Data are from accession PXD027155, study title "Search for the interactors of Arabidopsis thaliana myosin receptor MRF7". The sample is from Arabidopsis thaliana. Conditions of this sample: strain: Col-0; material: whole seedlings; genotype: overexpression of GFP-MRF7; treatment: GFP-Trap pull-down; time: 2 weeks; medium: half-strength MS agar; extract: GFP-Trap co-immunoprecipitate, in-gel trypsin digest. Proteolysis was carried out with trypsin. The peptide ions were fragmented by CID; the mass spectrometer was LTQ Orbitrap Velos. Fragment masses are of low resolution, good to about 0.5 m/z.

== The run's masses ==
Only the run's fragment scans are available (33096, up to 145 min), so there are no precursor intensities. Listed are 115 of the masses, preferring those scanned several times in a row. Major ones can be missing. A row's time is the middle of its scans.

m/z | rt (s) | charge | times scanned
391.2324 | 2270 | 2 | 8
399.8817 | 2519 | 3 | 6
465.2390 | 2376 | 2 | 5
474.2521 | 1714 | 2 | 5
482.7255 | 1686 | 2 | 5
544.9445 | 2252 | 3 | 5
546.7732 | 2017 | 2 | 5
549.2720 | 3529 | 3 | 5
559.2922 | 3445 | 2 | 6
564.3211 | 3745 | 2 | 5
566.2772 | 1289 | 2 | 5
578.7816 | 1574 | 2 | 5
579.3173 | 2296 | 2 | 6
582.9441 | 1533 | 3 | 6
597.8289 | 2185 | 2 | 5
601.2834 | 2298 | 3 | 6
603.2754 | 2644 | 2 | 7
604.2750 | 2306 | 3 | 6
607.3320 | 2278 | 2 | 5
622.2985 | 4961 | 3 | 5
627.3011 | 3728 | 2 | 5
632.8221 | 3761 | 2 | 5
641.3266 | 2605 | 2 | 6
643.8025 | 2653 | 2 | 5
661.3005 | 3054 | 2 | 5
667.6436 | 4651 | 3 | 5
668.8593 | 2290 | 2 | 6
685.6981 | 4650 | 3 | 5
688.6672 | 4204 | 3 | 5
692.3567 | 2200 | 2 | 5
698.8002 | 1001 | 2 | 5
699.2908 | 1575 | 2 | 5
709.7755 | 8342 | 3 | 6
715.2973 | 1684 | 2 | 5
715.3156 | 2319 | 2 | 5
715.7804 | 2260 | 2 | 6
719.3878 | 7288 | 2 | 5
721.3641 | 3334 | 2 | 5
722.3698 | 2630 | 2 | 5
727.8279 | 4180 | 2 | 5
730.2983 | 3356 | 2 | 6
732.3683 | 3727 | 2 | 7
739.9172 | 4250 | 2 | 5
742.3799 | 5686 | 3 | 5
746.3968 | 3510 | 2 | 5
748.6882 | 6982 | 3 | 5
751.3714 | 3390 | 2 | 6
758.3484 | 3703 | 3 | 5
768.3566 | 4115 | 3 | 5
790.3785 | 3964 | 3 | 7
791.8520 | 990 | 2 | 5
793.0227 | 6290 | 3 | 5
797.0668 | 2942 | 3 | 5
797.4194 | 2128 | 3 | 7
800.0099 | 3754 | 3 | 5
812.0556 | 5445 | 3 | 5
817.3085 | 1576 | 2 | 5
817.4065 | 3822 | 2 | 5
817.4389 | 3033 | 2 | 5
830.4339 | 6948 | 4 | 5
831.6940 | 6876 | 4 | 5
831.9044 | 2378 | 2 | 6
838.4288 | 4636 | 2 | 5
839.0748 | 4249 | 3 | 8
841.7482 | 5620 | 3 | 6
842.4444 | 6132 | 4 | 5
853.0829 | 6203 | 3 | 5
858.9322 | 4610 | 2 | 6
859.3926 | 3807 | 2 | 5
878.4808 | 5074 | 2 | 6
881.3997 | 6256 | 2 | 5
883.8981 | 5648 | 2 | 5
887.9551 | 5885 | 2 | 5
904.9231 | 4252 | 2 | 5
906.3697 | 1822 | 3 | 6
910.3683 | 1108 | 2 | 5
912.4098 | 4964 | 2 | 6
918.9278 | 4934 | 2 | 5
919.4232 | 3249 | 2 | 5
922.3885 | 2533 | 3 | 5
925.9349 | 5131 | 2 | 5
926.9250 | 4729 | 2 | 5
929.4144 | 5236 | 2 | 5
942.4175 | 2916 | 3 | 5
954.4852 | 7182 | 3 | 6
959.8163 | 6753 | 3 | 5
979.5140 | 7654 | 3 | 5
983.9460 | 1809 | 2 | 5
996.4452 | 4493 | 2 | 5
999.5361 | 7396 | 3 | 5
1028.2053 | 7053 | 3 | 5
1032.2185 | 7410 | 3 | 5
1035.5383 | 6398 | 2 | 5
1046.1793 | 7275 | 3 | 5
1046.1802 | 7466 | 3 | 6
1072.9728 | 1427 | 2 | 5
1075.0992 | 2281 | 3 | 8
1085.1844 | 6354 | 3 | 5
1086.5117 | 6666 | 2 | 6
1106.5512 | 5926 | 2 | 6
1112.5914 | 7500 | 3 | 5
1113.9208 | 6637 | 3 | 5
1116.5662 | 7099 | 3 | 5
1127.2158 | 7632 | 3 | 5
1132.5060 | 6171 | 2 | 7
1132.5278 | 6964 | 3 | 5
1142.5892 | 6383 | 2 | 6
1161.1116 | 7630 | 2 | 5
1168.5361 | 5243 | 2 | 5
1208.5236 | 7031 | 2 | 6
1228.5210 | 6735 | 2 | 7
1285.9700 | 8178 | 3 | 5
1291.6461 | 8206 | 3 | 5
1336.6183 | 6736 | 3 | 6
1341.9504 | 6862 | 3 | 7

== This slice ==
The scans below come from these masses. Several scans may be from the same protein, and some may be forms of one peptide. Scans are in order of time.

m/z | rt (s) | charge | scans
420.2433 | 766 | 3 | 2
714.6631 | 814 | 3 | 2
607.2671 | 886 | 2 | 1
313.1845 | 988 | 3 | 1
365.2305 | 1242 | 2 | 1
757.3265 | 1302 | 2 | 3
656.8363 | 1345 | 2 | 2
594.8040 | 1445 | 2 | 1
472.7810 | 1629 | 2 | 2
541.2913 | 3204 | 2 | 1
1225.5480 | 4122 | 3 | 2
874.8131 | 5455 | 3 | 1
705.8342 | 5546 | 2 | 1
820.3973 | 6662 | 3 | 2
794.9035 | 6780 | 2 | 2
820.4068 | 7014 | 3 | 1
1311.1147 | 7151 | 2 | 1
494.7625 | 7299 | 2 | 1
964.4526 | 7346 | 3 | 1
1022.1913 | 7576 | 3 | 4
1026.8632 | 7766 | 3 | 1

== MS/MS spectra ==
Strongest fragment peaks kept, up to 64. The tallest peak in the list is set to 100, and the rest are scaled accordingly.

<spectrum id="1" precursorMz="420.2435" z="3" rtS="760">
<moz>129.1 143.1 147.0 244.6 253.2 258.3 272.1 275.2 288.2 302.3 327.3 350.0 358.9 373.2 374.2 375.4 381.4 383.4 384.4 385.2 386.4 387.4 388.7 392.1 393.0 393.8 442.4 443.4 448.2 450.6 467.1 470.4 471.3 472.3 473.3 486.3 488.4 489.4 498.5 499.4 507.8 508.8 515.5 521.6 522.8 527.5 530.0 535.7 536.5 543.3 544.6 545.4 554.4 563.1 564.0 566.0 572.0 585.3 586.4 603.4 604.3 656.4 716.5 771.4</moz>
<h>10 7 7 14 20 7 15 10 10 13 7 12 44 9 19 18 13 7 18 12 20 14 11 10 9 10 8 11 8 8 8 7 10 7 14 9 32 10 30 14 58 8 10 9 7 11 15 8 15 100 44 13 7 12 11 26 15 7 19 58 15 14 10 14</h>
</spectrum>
Best hit: RDSEIGNLVKK [likely, 75%] or NKVKWDLDIK [long shot, 5%]
From: UDP-glycosyltransferase 79B2 (UGT79B2, Q9T080), if the peptide is right
Fragment matches (first sequence):
| m/z | ion |
|---|---|
| 129.1 | a(1) or y(1)-H2O |
| 147.0 | y(1) |
| 244.6 | b(4)++ or y(4)++ |
| 272.1 | b(2) |
| 275.2 | y(2) |
| 358.9 | b(3) |
| 374.2 | y(3) |
| 386.4 | y(7)++ |
| 443.4 | b(8)++ |
| 450.6 | y(8)++ |
| 488.4 | b(4) |
| 489.4 | b(4) isotope |
| 771.4 | y(7) |

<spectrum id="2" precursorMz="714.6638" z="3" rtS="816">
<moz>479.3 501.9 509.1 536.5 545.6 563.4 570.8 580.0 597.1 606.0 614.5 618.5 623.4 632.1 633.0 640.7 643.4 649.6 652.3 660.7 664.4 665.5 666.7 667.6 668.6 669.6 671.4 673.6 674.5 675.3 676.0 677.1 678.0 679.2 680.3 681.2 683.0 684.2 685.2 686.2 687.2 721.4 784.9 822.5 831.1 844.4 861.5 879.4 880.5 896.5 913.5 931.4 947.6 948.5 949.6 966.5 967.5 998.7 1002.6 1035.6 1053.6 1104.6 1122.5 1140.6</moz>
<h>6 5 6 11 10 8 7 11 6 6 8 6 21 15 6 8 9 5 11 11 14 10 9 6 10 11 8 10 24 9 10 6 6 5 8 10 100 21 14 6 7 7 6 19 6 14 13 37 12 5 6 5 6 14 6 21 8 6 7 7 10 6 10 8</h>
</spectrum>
Best hit: LGKEESAESASSSGTGTTEGEK [near certain, 99%]
From: Mitochondrial import inner membrane translocase subunit TIM44-2 (TIM44-2, Q5XF06)
Fragment matches:
| m/z | ion |
|---|---|
| 501.9 | b(10)++ |
| 536.5 | b(11)-H2O++ |
| 545.6 | b(11)++ |
| 563.4 | y(5) |
| 570.8 | y(12)++ |
| 580.0 | b(12)-H2O++ |
| 623.4 | b(13)-H2O++ |
| 664.4 | y(6) |
| 721.4 | y(7) |
| 822.5 | y(8) |
| 844.4 | b(8) |
| 861.5 | y(9)-H2O |
| 879.4 | y(9) |
| 880.5 | y(9) isotope |
| 931.4 | b(9) |
| 948.5 | y(10)-H2O |
| 949.6 | y(10)-H2O isotope |
| 966.5 | y(10) |
| 967.5 | y(10) isotope |
| 998.7 | b(21)++ |
| 1002.6 | b(10) |
| 1053.6 | y(11) |
| 1122.5 | y(12)-H2O |
| 1140.6 | y(12) |

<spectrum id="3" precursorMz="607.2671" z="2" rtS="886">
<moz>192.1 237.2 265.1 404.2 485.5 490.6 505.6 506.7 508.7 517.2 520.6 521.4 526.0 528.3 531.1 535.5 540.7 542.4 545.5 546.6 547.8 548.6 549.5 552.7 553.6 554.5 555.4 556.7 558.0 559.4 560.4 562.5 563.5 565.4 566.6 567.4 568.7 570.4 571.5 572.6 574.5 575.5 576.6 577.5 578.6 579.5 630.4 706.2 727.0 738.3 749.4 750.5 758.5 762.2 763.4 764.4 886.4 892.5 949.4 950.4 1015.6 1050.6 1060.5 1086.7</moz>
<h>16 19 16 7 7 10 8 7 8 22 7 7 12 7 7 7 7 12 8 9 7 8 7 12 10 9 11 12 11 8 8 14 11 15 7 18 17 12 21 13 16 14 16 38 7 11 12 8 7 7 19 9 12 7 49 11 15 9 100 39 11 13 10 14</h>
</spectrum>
Best hit: YTGEGESE(me)EAK [long shot, 35%] or YTGEGESEE(me)AK [long shot, 35%] or YTGEGE(me)SEEAK [long shot, 15%]
From: Fructose-bisphosphate aldolase 2, chloroplastic (FBA2, Q944G9) (or a close relative)
Fragment matches (first sequence):
| m/z | ion |
|---|---|
| 237.2 | a(2) |
| 265.1 | b(2) |
| 526.0 | y(10)++ |
| 559.4 | y(5)-H2O |
| 577.5 | y(5) |
| 578.6 | y(5) isotope |
| 706.2 | y(6) or b(7)-H2O |
| 763.4 | y(7) |
| 764.4 | y(7) isotope |
| 892.5 | y(8) |
| 949.4 | y(9) |
| 950.4 | y(9) isotope |
| 1050.6 | y(10) |

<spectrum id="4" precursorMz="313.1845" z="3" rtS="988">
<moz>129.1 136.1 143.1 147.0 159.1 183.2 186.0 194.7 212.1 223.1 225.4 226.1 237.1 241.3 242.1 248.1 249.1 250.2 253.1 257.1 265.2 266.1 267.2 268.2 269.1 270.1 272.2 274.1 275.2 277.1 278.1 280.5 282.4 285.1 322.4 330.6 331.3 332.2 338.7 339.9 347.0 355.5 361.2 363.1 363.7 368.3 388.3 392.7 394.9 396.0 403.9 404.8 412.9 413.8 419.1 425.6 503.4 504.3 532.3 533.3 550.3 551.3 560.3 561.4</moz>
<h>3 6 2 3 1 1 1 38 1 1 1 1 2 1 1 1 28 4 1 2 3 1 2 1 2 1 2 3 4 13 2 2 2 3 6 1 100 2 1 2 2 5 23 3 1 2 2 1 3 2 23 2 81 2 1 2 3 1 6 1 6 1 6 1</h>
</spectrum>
Best hit: LYTGDLKK [near certain, 99%]
From: Allene oxide cyclase 2, chloroplastic (AOC2, Q9LS02) (or a close relative)
Fragment matches:
| m/z | ion |
|---|---|
| 129.1 | y(1)-H2O |
| 136.1 | immonium Y |
| 147.0 | y(1) |
| 194.7 | y(3)++ |
| 249.1 | a(2) |
| 275.2 | y(2) |
| 277.1 | b(2) |
| 331.3 | y(6)++ |
| 388.3 | y(3) |
| 403.9 | y(7)-H2O++ |
| 412.9 | y(7)++ |
| 503.4 | y(4) |
| 504.3 | y(4) isotope |
| 532.3 | b(5)-H2O |
| 533.3 | b(5)-H2O isotope |
| 550.3 | b(5) |
| 551.3 | b(5) isotope |
| 560.3 | y(5) |
| 561.4 | y(5) isotope |

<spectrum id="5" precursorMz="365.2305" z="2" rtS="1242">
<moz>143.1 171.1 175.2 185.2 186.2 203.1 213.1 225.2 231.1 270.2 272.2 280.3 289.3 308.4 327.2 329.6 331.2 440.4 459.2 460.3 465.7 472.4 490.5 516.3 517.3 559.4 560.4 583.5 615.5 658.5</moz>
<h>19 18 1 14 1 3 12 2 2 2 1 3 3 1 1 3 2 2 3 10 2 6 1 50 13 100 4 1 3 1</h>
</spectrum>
Best hit: VAVELAK [likely, 65%]
Fragment matches:
| m/z | ion |
|---|---|
| 143.1 | a(2) |
| 171.1 | b(2) |
| 270.2 | b(3) |
| 280.3 | y(5)++ |
| 331.2 | y(3) |
| 460.3 | y(4) |
| 559.4 | y(5) |
| 560.4 | y(5) isotope |

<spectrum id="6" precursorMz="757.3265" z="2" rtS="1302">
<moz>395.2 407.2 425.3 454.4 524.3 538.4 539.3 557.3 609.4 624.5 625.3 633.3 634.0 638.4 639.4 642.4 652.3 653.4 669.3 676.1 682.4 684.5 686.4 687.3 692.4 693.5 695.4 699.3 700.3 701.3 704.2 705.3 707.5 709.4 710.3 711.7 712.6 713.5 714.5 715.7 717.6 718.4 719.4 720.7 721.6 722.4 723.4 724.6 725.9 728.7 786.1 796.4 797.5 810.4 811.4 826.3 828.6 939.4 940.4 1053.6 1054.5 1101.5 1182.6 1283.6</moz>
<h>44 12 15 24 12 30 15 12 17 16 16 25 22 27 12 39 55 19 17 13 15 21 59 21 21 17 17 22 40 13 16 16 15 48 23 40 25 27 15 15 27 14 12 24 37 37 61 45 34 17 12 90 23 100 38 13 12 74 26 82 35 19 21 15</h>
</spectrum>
Best hit: ETTENESANE(me)GYR [likely, 75%] or ETTENE(me)SANEGYR [long shot, 15%]
From: Photosystem II protein D1 (psbA, P83755)
Fragment matches (first sequence):
| m/z | ion |
|---|---|
| 395.2 | y(3) |
| 538.4 | y(4) |
| 557.3 | b(5)-H2O |
| 642.4 | y(11)++ |
| 652.3 | y(5) |
| 653.4 | y(5) isotope |
| 704.2 | b(6) |
| 723.4 | y(6) |
| 810.4 | y(7) |
| 811.4 | y(7) isotope |
| 939.4 | y(8) |
| 940.4 | y(8) isotope |
| 1053.6 | y(9) |
| 1054.5 | y(9) isotope |
| 1101.5 | b(10)-H2O |
| 1182.6 | y(10) |
| 1283.6 | y(11) |

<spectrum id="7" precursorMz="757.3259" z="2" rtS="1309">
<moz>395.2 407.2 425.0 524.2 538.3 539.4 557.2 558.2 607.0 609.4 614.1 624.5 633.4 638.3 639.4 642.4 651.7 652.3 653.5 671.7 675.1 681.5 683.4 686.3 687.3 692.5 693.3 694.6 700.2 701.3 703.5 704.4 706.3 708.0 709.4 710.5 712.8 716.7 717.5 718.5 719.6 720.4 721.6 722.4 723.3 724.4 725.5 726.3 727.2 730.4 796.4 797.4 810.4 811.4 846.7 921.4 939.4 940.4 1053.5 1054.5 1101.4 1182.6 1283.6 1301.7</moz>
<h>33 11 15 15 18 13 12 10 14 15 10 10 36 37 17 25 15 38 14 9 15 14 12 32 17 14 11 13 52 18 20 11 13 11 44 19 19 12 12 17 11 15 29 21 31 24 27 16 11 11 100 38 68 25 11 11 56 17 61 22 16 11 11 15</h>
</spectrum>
Best hit: ETTENESANE(me)GYR [likely, 70%] or ETTENE(me)SANEGYR [long shot, 15%]
From: Photosystem II protein D1 (psbA, P83755)
Fragment matches (first sequence):
| m/z | ion |
|---|---|
| 395.2 | y(3) |
| 538.3 | y(4) |
| 557.2 | b(5)-H2O |
| 642.4 | y(11)++ |
| 652.3 | y(5) |
| 653.5 | y(5) isotope |
| 686.3 | b(6)-H2O |
| 723.3 | y(6) |
| 810.4 | y(7) |
| 811.4 | y(7) isotope |
| 921.4 | y(8)-H2O |
| 939.4 | y(8) |
| 940.4 | y(8) isotope |
| 1053.5 | y(9) |
| 1054.5 | y(9) isotope |
| 1101.4 | b(10)-H2O |
| 1182.6 | y(10) |
| 1283.6 | y(11) |

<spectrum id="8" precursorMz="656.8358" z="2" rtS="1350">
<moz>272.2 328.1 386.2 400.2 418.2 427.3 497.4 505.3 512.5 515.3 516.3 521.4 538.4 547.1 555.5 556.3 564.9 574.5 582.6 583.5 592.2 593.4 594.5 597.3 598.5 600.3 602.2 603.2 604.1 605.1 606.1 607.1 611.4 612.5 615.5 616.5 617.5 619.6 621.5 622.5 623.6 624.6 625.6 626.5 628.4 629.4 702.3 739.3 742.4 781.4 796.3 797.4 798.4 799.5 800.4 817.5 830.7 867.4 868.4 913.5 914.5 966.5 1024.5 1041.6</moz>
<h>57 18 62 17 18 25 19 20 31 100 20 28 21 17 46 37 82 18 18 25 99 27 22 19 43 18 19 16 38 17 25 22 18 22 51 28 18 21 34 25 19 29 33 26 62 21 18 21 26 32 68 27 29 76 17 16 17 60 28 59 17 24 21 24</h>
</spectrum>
Best hit: ALSQNGNIENPR [near certain, 99%]
From: Allene oxide cyclase 2, chloroplastic (AOC2, Q9LS02)
Fragment matches:
| m/z | ion |
|---|---|
| 272.2 | y(2) or b(3) |
| 386.2 | y(3) |
| 400.2 | b(4) |
| 497.4 | b(5)-NH3 or y(4)-H2O |
| 515.3 | y(4) |
| 516.3 | y(4) isotope |
| 521.4 | y(9)++ |
| 564.9 | y(10)++ |
| 621.5 | y(11)++ |
| 628.4 | y(5) |
| 629.4 | y(5) isotope |
| 742.4 | y(6) |
| 781.4 | b(8)-NH3 or y(7)-H2O |
| 798.4 | b(8) |
| 799.5 | y(7) |
| 800.4 | y(7) isotope |
| 913.5 | y(8) |
| 914.5 | y(8) isotope |
| 1024.5 | y(9)-NH3 or b(10)-NH3 |
| 1041.6 | y(9) or b(10) |

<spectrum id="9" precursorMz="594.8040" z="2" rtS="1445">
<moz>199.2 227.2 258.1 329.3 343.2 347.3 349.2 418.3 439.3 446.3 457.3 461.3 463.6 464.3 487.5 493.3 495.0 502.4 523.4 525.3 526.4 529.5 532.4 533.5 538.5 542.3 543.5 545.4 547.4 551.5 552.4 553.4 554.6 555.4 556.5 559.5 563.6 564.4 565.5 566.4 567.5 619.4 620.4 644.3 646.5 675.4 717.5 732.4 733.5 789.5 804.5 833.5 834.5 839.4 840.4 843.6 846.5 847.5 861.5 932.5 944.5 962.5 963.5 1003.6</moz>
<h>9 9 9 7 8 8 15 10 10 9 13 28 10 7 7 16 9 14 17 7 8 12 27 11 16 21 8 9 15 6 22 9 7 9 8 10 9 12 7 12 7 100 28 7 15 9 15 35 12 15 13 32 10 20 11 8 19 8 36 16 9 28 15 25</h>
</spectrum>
Best hit: LGGDGGISASAQR [near certain, 99%]
From: Eukaryotic translation initiation factor 3 subunit C (C24_LOCUS15876, A0A5S9XLD4)
Fragment matches:
| m/z | ion |
|---|---|
| 343.2 | b(4) |
| 439.3 | b(6)-H2O |
| 457.3 | b(6) |
| 461.3 | y(4) |
| 532.4 | y(5) |
| 533.5 | y(5) isotope |
| 538.5 | y(12)++ |
| 542.3 | a(7) |
| 552.4 | b(7)-H2O |
| 553.4 | b(7)-H2O isotope |
| 619.4 | y(6) |
| 620.4 | y(6) isotope |
| 732.4 | y(7) |
| 733.5 | y(7) isotope |
| 789.5 | y(8) |
| 846.5 | y(9) |
| 847.5 | y(9) isotope |
| 944.5 | y(10)-NH3 |

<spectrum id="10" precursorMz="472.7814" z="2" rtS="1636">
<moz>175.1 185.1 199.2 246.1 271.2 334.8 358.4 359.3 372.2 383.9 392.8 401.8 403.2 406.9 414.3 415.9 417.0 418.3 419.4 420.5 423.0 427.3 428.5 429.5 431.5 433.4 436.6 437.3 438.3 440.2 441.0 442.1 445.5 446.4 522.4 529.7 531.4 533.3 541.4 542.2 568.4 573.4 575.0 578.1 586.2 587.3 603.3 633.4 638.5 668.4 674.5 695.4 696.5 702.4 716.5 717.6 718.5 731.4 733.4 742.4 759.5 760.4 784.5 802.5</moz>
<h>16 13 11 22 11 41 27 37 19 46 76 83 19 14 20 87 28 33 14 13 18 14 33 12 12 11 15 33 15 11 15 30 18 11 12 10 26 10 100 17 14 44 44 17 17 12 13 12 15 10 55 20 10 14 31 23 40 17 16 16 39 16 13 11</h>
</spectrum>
Best hit: AAQTTLLAR [near certain, 99%]
From: Fructose-bisphosphate aldolase 2, chloroplastic (FBA2, Q944G9)
Fragment matches:
| m/z | ion |
|---|---|
| 175.1 | y(1) |
| 246.1 | y(2) |
| 271.2 | b(3) |
| 359.3 | y(3) |
| 372.2 | b(4) |
| 401.8 | y(7)++ |
| 437.3 | y(8)++ |
| 568.4 | b(6)-H2O |
| 573.4 | y(5) |
| 586.2 | b(6) |
| 674.5 | y(6) |
| 802.5 | y(7) |

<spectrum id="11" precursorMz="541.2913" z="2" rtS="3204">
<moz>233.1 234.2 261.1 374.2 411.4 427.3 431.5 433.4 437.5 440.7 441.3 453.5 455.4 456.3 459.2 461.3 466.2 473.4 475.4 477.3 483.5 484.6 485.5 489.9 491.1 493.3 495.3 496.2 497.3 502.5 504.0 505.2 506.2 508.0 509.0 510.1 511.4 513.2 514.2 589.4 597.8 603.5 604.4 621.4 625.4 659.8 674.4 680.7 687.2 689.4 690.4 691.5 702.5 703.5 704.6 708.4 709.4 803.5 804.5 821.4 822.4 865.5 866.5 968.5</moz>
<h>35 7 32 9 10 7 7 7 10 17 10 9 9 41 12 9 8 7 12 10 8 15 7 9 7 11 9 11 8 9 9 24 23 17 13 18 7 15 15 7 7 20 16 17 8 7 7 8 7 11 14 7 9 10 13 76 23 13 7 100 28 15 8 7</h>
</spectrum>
Best hit: LFISQC(cam)VSK [near certain, 99%]
From: AT4g34920/F11I11_160 (T11I11.160, Q9SW43)
Fragment matches:
| m/z | ion |
|---|---|
| 233.1 | a(2) |
| 261.1 | b(2) |
| 374.2 | b(3) |
| 411.4 | y(7)++ |
| 461.3 | b(4) |
| 493.3 | y(4) |
| 589.4 | b(5) |
| 621.4 | y(5) |
| 708.4 | y(6) |
| 709.4 | y(6) isotope |
| 821.4 | y(7) |
| 822.4 | y(7) isotope |
| 968.5 | y(8) |

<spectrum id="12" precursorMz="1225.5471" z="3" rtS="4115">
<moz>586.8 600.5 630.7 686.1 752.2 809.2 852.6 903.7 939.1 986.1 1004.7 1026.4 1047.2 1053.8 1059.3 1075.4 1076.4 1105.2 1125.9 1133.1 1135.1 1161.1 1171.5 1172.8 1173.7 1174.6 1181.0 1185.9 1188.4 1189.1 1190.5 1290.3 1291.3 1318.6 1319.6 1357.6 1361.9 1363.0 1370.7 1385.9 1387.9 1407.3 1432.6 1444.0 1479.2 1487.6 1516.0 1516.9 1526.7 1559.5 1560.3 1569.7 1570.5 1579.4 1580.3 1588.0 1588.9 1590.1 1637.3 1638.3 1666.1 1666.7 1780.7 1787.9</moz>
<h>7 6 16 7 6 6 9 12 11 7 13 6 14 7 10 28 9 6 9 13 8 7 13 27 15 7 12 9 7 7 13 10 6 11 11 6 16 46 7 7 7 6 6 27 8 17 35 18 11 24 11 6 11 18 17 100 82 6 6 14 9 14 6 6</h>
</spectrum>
Best hit: ASDAGVGSGSYSGGEEDGSQSSSLDQSPATSSESLKPR [near certain, 99%]
From: Protein PAM71-homolog, chloroplastic (PAM71-HL, Q9T0H9)
Fragment matches:
| m/z | ion |
|---|---|
| 600.5 | y(5) |
| 630.7 | y(12)++ |
| 752.2 | y(14)++ |
| 903.7 | y(8) |
| 939.1 | y(18)++ |
| 1004.7 | y(9) |
| 1075.4 | y(21)++ |
| 1172.8 | y(11) |
| 1173.7 | y(11) isotope |
| 1290.3 | y(25)++ |
| 1318.6 | y(26)++ |
| 1370.7 | y(13)-NH3 |
| 1387.9 | y(13) |
| 1444.0 | y(28)++ |
| 1487.6 | y(29)++ |
| 1516.0 | y(30)++ |
| 1526.7 | b(17) |
| 1559.5 | y(31)++ |
| 1588.0 | y(32)++ |
| 1637.3 | y(33)++ |
| 1638.3 | b(35)++ |
| 1666.1 | y(34)++ |
| 1780.7 | b(20)-H2O |

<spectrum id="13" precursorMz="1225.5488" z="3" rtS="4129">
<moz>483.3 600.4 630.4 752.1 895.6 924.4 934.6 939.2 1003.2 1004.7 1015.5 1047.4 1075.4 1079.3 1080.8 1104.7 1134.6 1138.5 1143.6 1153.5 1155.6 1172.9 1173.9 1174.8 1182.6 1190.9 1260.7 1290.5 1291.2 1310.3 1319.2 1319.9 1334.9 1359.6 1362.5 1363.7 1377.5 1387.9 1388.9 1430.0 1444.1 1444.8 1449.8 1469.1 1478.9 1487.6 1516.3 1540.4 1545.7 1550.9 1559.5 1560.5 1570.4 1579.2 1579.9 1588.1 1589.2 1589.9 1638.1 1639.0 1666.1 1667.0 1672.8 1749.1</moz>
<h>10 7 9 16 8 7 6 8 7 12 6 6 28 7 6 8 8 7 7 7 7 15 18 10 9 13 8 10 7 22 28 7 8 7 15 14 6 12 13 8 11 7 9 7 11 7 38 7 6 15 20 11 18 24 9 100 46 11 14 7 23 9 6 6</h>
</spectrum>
The same precursor as scan 12 and at about the same time. The peaks in common include that scan's y(18)++, y(21)++, y(25)++, y(28)++, y(29)++, y(31)++, y(32)++ and y(34)++.
Best hit: ASDAGVGSGSYSGGEEDGSQSSSLDQSPATSSESLKPR [very likely, 90%]
From: Protein PAM71-homolog, chloroplastic (PAM71-HL, Q9T0H9)
Fragment matches:
| m/z | ion |
|---|---|
| 483.3 | b(6)-H2O |
| 600.4 | y(5) |
| 630.4 | y(12)++ |
| 752.1 | y(14)++ |
| 895.6 | y(17)++ |
| 939.2 | y(18)++ |
| 1003.2 | y(19)++ |
| 1004.7 | y(9) |
| 1075.4 | y(21)++ |
| 1153.5 | b(14) |
| 1172.9 | y(11) |
| 1290.5 | y(25)++ |
| 1362.5 | y(27)++ |
| 1387.9 | y(13) |
| 1388.9 | y(13) isotope |
| 1444.1 | y(28)++ |
| 1487.6 | y(29)++ |
| 1559.5 | y(31)++ |
| 1588.1 | y(32)++ |
| 1666.1 | y(34)++ |

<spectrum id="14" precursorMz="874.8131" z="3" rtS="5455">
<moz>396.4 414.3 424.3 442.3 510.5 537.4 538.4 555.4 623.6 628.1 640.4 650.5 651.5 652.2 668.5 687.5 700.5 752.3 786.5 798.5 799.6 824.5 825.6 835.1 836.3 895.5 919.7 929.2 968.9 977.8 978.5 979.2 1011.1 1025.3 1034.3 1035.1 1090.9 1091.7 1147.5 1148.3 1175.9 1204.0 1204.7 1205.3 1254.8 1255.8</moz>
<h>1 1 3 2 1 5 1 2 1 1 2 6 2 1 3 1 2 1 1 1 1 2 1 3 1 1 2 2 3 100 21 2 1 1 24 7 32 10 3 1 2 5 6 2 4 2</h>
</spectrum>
Best hit: TLGGILLPSTAQSKPQ(deam)GGEVVAVGEGR [toss-up, 40%] or TLGGILLPSTAQ(deam)SKPQGGEVVAVGEGR [toss-up, 40%]
From: 20 kDa chaperonin, chloroplastic (CPN20, O65282), if the peptide is right
Fragment matches (first sequence):
| m/z | ion |
|---|---|
| 424.3 | b(5)-H2O |
| 537.4 | b(6)-H2O |
| 538.4 | b(6)-H2O isotope |
| 555.4 | b(6) |
| 650.5 | b(7)-H2O |
| 651.5 | b(7)-H2O isotope |
| 668.5 | b(7) |
| 977.8 | y(20)++ |
| 1034.3 | y(21)++ |
| 1090.9 | y(22)++ |
| 1147.5 | y(23)++ |
| 1175.9 | y(24)++ |
| 1204.7 | y(25)++ |

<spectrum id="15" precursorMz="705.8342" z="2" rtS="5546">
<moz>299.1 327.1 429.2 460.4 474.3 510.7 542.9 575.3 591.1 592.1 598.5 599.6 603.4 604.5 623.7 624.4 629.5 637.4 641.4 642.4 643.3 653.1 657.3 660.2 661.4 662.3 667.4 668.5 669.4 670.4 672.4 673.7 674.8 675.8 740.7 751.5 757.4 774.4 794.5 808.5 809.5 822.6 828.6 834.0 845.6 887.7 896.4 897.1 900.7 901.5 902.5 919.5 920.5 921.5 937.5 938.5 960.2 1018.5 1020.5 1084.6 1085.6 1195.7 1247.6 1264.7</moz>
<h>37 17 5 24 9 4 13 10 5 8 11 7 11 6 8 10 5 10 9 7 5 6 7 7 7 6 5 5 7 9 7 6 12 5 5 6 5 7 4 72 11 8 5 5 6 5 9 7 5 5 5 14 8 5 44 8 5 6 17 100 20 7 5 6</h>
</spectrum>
Best hit: YYFEGNYDLVK [near certain, 99%]
From: Beta-galactosidase 1 (BGAL1, Q9SCW1)
Fragment matches:
| m/z | ion |
|---|---|
| 299.1 | a(2) |
| 327.1 | b(2) |
| 460.4 | y(8)-H2O++ |
| 474.3 | b(3) or y(4) |
| 542.9 | y(9)++ |
| 575.3 | a(4) |
| 603.4 | b(4) |
| 624.4 | y(10)++ |
| 637.4 | y(5) |
| 660.2 | b(5) |
| 751.5 | y(6) |
| 757.4 | b(6)-NH3 |
| 774.4 | b(6) |
| 808.5 | y(7) |
| 809.5 | y(7) isotope |
| 919.5 | y(8)-H2O |
| 937.5 | y(8) |
| 938.5 | y(8) isotope |
| 1084.6 | y(9) |
| 1085.6 | y(9) isotope |
| 1264.7 | b(10) |

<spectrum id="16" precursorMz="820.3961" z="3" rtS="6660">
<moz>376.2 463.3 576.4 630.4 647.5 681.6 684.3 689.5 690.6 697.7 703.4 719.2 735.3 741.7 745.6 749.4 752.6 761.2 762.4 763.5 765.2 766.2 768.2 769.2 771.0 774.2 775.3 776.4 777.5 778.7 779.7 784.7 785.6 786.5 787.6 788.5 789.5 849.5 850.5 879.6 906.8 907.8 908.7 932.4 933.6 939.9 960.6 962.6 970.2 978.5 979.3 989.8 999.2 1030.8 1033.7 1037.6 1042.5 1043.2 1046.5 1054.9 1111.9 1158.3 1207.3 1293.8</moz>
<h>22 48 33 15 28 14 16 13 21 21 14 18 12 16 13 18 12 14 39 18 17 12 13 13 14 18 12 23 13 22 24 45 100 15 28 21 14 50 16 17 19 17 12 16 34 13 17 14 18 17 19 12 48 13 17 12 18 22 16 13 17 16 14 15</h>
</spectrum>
Best hit: ASSSAVAETSSSTPAYLSWLSGGSR [near certain, 99%]
From: Probable mitochondrial-processing peptidase subunit alpha-1, mitochondrial (MPPalpha1, Q9ZU25)
Fragment matches:
| m/z | ion |
|---|---|
| 376.2 | y(4) |
| 463.3 | y(5) |
| 576.4 | y(6) |
| 647.5 | y(12)++ |
| 703.4 | b(8) |
| 741.7 | y(14)++ |
| 749.4 | b(16)++ |
| 762.4 | y(7) |
| 763.5 | y(7) isotope |
| 784.7 | y(15)++ |
| 849.5 | y(8) or b(18)++ |
| 933.6 | b(19)-H2O++ |
| 962.6 | y(9) |
| 978.5 | b(11) |
| 979.3 | y(19)++ |
| 999.2 | b(20)++ |
| 1033.7 | b(21)-H2O++ |
| 1042.5 | b(21)++ |
| 1293.8 | y(12) |

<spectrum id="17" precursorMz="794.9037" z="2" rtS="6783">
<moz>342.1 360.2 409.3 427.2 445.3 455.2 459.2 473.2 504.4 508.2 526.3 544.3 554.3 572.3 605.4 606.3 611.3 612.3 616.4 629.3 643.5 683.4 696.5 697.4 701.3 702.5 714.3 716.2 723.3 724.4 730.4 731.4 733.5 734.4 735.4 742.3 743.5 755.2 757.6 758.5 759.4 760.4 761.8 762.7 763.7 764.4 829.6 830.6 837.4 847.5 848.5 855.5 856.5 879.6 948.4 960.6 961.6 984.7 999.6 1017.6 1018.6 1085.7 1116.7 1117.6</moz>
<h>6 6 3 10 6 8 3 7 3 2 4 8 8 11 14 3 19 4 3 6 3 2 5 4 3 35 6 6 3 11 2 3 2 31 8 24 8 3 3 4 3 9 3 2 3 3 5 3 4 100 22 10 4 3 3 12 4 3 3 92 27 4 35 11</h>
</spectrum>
Best hit: EDDIVGILETEDIK [near certain, 99%]
From: 20 kDa chaperonin, chloroplastic (CPN20, O65282)
Fragment matches:
| m/z | ion |
|---|---|
| 342.1 | b(3)-H2O |
| 360.2 | b(3) |
| 445.3 | a(4) |
| 455.2 | b(4)-H2O |
| 473.2 | b(4) |
| 504.4 | y(4) |
| 544.3 | a(5) |
| 554.3 | b(5)-H2O |
| 572.3 | b(5) |
| 605.4 | y(5) |
| 606.3 | y(5) isotope |
| 611.3 | b(6)-H2O |
| 629.3 | b(6) |
| 724.4 | b(7)-H2O |
| 730.4 | y(13)++ |
| 734.4 | y(6) |
| 735.4 | y(6) isotope |
| 742.3 | b(7) |
| 743.5 | b(7) isotope |
| 829.6 | y(7)-H2O |
| 830.6 | y(7)-H2O isotope |
| 847.5 | y(7) |
| 848.5 | y(7) isotope |
| 855.5 | b(8) |
| 856.5 | b(8) isotope |
| 960.6 | y(8) |
| 961.6 | y(8) isotope |
| 999.6 | y(9)-H2O |
| 1017.6 | y(9) |
| 1018.6 | y(9) isotope |
| 1085.7 | b(10) |
| 1116.7 | y(10) |
| 1117.6 | y(10) isotope |

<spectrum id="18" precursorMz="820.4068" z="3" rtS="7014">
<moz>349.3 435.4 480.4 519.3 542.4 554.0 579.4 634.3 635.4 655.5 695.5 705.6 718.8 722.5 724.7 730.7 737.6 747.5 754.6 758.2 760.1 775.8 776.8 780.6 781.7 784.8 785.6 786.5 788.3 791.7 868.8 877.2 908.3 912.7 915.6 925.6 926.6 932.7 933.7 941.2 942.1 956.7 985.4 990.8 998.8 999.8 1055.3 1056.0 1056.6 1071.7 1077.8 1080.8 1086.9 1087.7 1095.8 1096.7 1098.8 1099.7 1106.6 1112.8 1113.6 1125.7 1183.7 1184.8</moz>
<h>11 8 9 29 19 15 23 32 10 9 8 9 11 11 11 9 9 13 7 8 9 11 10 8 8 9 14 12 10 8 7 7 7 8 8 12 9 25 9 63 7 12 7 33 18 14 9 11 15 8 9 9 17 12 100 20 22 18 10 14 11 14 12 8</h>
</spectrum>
Best hit: GLVPLVGSNNESWC(pam)QGLDGLSSR [likely, 75%]
From: Fructose-bisphosphate aldolase 2, chloroplastic (FBA2, Q944G9), if the peptide is right
Fragment matches:
| m/z | ion |
|---|---|
| 349.3 | y(3) or b(4)-H2O |
| 480.4 | b(5) |
| 519.3 | y(5) |
| 554.0 | y(10)++ |
| 579.4 | b(6) |
| 634.3 | y(6) |
| 635.4 | y(6) isotope |
| 695.5 | a(8) |
| 747.5 | y(7) |
| 868.8 | y(15)++ |
| 912.7 | y(16)++ |
| 941.2 | y(17)++ |
| 990.8 | y(18)++ |
| 1056.0 | b(20)++ |
| 1095.8 | y(20)++ |
| 1106.6 | y(10) |

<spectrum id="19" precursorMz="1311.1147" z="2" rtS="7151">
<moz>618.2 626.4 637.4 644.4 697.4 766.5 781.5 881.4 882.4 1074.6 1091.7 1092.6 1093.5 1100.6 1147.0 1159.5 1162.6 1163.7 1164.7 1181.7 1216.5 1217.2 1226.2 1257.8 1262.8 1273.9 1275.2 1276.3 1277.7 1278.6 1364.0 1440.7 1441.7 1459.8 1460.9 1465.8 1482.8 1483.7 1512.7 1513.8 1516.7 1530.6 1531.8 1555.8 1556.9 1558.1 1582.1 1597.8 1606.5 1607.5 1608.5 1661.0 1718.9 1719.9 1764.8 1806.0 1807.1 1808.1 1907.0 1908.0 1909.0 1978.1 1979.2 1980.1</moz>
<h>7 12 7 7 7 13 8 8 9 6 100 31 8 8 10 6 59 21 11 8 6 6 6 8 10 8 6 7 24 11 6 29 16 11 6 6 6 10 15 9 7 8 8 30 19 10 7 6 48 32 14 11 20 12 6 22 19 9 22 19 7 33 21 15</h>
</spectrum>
Best hit: TAGGPFIATSYDYDAPLDEYGLER [near certain, 99%]
From: Beta-galactosidase 1 (BGAL1, Q9SCW1)
Fragment matches:
| m/z | ion |
|---|---|
| 626.4 | b(7)-H2O |
| 637.4 | y(5) |
| 644.4 | b(7) |
| 697.4 | b(8)-H2O |
| 766.5 | y(6) |
| 881.4 | y(7) |
| 1074.6 | y(9)-NH3 |
| 1091.7 | y(9) |
| 1092.6 | y(9) isotope |
| 1162.6 | y(10) |
| 1181.7 | b(12) |
| 1277.7 | y(11) |
| 1278.6 | y(11) isotope |
| 1440.7 | y(12) |
| 1459.8 | b(14) |
| 1460.9 | b(14) isotope |
| 1512.7 | b(15)-H2O |
| 1513.8 | b(15)-H2O isotope |
| 1530.6 | b(15) |
| 1555.8 | y(13) |
| 1556.9 | y(13) isotope |
| 1718.9 | y(14) |
| 1719.9 | y(14) isotope |
| 1806.0 | y(15) |
| 1807.1 | y(15) isotope |
| 1907.0 | y(16) |
| 1908.0 | y(16) isotope |
| 1978.1 | y(17) |
| 1979.2 | y(17) isotope |

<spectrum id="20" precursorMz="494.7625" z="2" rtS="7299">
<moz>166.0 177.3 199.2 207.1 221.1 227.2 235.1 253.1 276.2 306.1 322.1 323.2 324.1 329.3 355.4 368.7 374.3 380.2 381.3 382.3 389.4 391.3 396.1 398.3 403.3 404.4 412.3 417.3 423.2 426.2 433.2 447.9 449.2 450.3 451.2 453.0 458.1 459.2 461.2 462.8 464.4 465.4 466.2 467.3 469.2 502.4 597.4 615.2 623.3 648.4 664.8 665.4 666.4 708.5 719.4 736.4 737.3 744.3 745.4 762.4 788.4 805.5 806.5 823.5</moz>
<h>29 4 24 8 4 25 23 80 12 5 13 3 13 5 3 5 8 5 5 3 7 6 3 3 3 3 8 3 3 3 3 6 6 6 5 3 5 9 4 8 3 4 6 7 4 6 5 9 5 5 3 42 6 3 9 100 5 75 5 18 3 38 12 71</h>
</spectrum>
Best hit: LIFQYASF [near certain, 99%]
From: Photosystem II protein D1 (psbA, P83755)
Fragment matches:
| m/z | ion |
|---|---|
| 166.0 | y(1) |
| 199.2 | a(2) |
| 227.2 | b(2) |
| 235.1 | y(2)-H2O |
| 253.1 | y(2) |
| 306.1 | y(3)-H2O |
| 324.1 | y(3) |
| 374.3 | b(3) |
| 469.2 | y(4)-H2O |
| 502.4 | b(4) |
| 615.2 | y(5) |
| 665.4 | b(5) |
| 666.4 | b(5) isotope |
| 708.5 | a(6) |
| 719.4 | b(6)-NH3 |
| 736.4 | b(6) |
| 737.3 | b(6) isotope |
| 762.4 | y(6) |
| 805.5 | b(7)-H2O |
| 806.5 | b(7)-H2O isotope |
| 823.5 | b(7) |

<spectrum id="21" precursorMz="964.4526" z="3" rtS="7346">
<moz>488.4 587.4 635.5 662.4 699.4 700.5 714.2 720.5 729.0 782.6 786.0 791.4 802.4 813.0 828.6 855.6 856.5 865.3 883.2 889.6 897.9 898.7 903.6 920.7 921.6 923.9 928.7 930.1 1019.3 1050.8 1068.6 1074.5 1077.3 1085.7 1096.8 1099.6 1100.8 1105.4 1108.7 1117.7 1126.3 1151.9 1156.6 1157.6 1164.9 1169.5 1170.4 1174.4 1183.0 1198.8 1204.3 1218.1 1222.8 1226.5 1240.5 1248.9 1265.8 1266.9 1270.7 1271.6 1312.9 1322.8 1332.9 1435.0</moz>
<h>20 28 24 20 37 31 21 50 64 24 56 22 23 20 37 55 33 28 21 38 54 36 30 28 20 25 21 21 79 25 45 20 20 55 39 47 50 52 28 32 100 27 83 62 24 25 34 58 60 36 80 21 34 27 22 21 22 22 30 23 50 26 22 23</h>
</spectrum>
Best hit: TFNEALDTTQTVIWN(deam)GPM(ox)GVFEFEK [likely, 80%]
From: Phosphoglycerate kinase 2, chloroplastic (At1g56190, P50318), if the peptide is right
Fragment matches:
| m/z | ion |
|---|---|
| 699.4 | y(5) |
| 786.0 | y(13)++ |
| 791.4 | b(7) |
| 855.6 | y(7) |
| 856.5 | y(7) isotope |
| 1019.3 | b(18)++ |
| 1099.6 | y(9) |
| 1108.7 | y(19)++ |
| 1156.6 | y(10) |
| 1157.6 | y(10) isotope |
| 1222.8 | b(11) |
| 1435.0 | b(13) |

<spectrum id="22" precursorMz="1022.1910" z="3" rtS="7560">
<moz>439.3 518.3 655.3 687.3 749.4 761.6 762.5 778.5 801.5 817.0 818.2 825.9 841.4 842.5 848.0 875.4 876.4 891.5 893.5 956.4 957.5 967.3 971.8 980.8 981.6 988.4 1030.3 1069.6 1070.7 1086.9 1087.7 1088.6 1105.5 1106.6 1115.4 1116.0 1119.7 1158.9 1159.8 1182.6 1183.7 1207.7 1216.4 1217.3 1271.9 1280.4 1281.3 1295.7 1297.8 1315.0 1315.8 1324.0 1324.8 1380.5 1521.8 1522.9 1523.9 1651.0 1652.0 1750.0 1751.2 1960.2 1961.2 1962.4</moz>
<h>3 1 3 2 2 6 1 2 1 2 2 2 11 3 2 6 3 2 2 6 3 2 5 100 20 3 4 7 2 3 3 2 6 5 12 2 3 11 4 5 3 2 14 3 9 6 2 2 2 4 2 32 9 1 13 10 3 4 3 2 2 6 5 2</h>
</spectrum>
Best hit: YAAISQDSGLVPIVEPEILLDGEHDIDR [near certain, 99%]
From: Fructose-bisphosphate aldolase 2, chloroplastic (FBA2, Q944G9)
Fragment matches:
| m/z | ion |
|---|---|
| 518.3 | y(4) |
| 655.3 | y(5) |
| 749.4 | b(7) |
| 761.6 | y(13)++ |
| 817.0 | y(14)-H2O++ |
| 841.4 | y(7) |
| 842.5 | y(7) isotope |
| 893.5 | b(9) |
| 956.4 | y(8) |
| 957.5 | y(8) isotope |
| 980.8 | y(17)++ |
| 1030.3 | y(18)++ |
| 1069.6 | y(9) |
| 1070.7 | y(9) isotope |
| 1086.9 | y(19)++ |
| 1087.7 | b(11)-H2O |
| 1105.5 | b(11) |
| 1106.6 | b(11) isotope |
| 1115.4 | y(20)++ |
| 1158.9 | y(21)++ |
| 1182.6 | y(10) |
| 1183.7 | y(10) isotope |
| 1216.4 | y(22)++ |
| 1271.9 | y(23)-NH3++ |
| 1280.4 | y(23)++ |
| 1295.7 | y(11) |
| 1324.0 | y(24)++ |
| 1521.8 | y(13) |
| 1522.9 | y(13) isotope |
| 1651.0 | y(14) |
| 1652.0 | y(14) isotope |
| 1960.2 | y(17) |
| 1961.2 | y(17) isotope |

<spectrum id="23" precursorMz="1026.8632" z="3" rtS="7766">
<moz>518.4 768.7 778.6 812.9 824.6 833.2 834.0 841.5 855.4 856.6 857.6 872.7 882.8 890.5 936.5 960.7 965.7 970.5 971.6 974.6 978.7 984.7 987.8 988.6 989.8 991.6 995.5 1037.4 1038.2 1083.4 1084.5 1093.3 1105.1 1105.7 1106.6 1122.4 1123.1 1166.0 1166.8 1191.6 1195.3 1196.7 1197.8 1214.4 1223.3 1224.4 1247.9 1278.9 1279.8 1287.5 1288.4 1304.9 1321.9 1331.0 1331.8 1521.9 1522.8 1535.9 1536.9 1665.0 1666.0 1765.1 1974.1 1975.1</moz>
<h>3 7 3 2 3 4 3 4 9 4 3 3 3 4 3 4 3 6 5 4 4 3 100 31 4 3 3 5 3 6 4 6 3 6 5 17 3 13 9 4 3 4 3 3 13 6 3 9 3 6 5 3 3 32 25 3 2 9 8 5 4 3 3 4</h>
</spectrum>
Best hit: YAAISQDSGLVPIVEPEILLDGE(me)HDIDR [toss-up, 40%] or YAAISQDSGLVPIVEPEILLD(me)GEHDIDR [long shot, 20%] or YAAISQDSGLVPIVEPEILLDGEHDID(me)R [long shot, 15%] or YAAISQDSGLVPIVEPEILLDGEHD(me)IDR [long shot, 10%]
From: Fructose-bisphosphate aldolase 2, chloroplastic (FBA2, Q944G9)
Fragment matches (first sequence):
| m/z | ion |
|---|---|
| 518.4 | y(4) |
| 768.7 | y(13)++ |
| 833.2 | y(14)++ |
| 855.4 | y(7) |
| 856.6 | y(7) isotope |
| 882.8 | y(15)++ |
| 970.5 | y(8) |
| 987.8 | y(17)++ |
| 1037.4 | y(18)++ |
| 1105.7 | b(11) |
| 1122.4 | y(20)++ |
| 1166.0 | y(21)++ |
| 1196.7 | y(10) |
| 1197.8 | y(10) isotope |
| 1223.3 | y(22)++ |
| 1287.5 | y(23)++ |
| 1331.0 | y(24)++ |
| 1535.9 | y(13) |
| 1536.9 | y(13) isotope |
| 1665.0 | y(14) |
| 1666.0 | y(14) isotope |
| 1974.1 | y(17) |
| 1975.1 | y(17) isotope |

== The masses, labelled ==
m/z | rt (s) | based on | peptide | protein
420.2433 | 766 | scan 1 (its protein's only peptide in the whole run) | RDSEIGNLVKK (uncertain) | UGT79B2, if the peptide is right (rests on one peptide)
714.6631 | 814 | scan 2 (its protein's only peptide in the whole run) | LGKEESAESASSSGTGTTEGEK | TIM44-2 (rests on one peptide)
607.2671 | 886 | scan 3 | YTGEGESE(me)EAK (site uncertain) | FBA2 (or a close relative)
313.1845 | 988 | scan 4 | LYTGDLKK | AOC2 (or a close relative)
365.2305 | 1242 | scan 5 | VAVELAK (uncertain) | -
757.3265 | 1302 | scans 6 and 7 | ETTENESANE(me)GYR (site uncertain) | psbA
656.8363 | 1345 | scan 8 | ALSQNGNIENPR | AOC2
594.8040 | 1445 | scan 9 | LGGDGGISASAQR | Eukaryotic translation initiation factor 3 subunit C (A0A5S9XLD4)
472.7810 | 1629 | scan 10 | AAQTTLLAR | FBA2
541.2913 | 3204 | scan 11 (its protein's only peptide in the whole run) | LFISQC(cam)VSK | T11I11.160 (rests on one peptide)
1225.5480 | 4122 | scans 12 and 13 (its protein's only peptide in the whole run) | ASDAGVGSGSYSGGEEDGSQSSSLDQSPATSSESLKPR | PAM71-HL (rests on one peptide)
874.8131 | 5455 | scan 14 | TLGGILLPSTAQSKPQ(deam)GGEVVAVGEGR (only a guess) | CPN20, if the peptide is right
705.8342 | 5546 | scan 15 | YYFEGNYDLVK | BGAL1
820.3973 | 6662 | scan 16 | ASSSAVAETSSSTPAYLSWLSGGSR | MPPalpha1
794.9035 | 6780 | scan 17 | EDDIVGILETEDIK | CPN20
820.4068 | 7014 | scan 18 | GLVPLVGSNNESWC(pam)QGLDGLSSR (uncertain) | FBA2, if the peptide is right
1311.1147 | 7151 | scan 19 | TAGGPFIATSYDYDAPLDEYGLER | BGAL1
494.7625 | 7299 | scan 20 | LIFQYASF | psbA
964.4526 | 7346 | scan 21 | TFNEALDTTQTVIWN(deam)GPM(ox)GVFEFEK (uncertain) | At1g56190, if the peptide is right
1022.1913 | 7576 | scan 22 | YAAISQDSGLVPIVEPEILLDGEHDIDR | FBA2
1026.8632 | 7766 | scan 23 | YAAISQDSGLVPIVEPEILLDGE(me)HDIDR (site uncertain) | FBA2

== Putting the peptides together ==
- Scans 3, 10, 22 and 23: 3 peptides of Fructose-bisphosphate aldolase 2, chloroplastic (FBA2, Q944G9). These scans cover residues 211-238, 358-366 and 378-388 of its 398 residues. 1 of the peptides could also come from a close relative. Scan 18 may belong here too.
- Scans 4 and 8: 2 peptides of Allene oxide cyclase 2, chloroplastic (AOC2, Q9LS02). These scans cover residues 66-77 and 120-127 of its 253 residues. 1 of the peptides could also come from a close relative.
- Scans 6, 7 and 20: 2 peptides of Photosystem II protein D1 (psbA, P83755). These scans cover residues 226-238 and 258-265 of its 353 residues.
- Scans 15 and 19: 2 peptides of Beta-galactosidase 1 (BGAL1, Q9SCW1). These scans cover residues 96-106 and 309-332 of its 847 residues.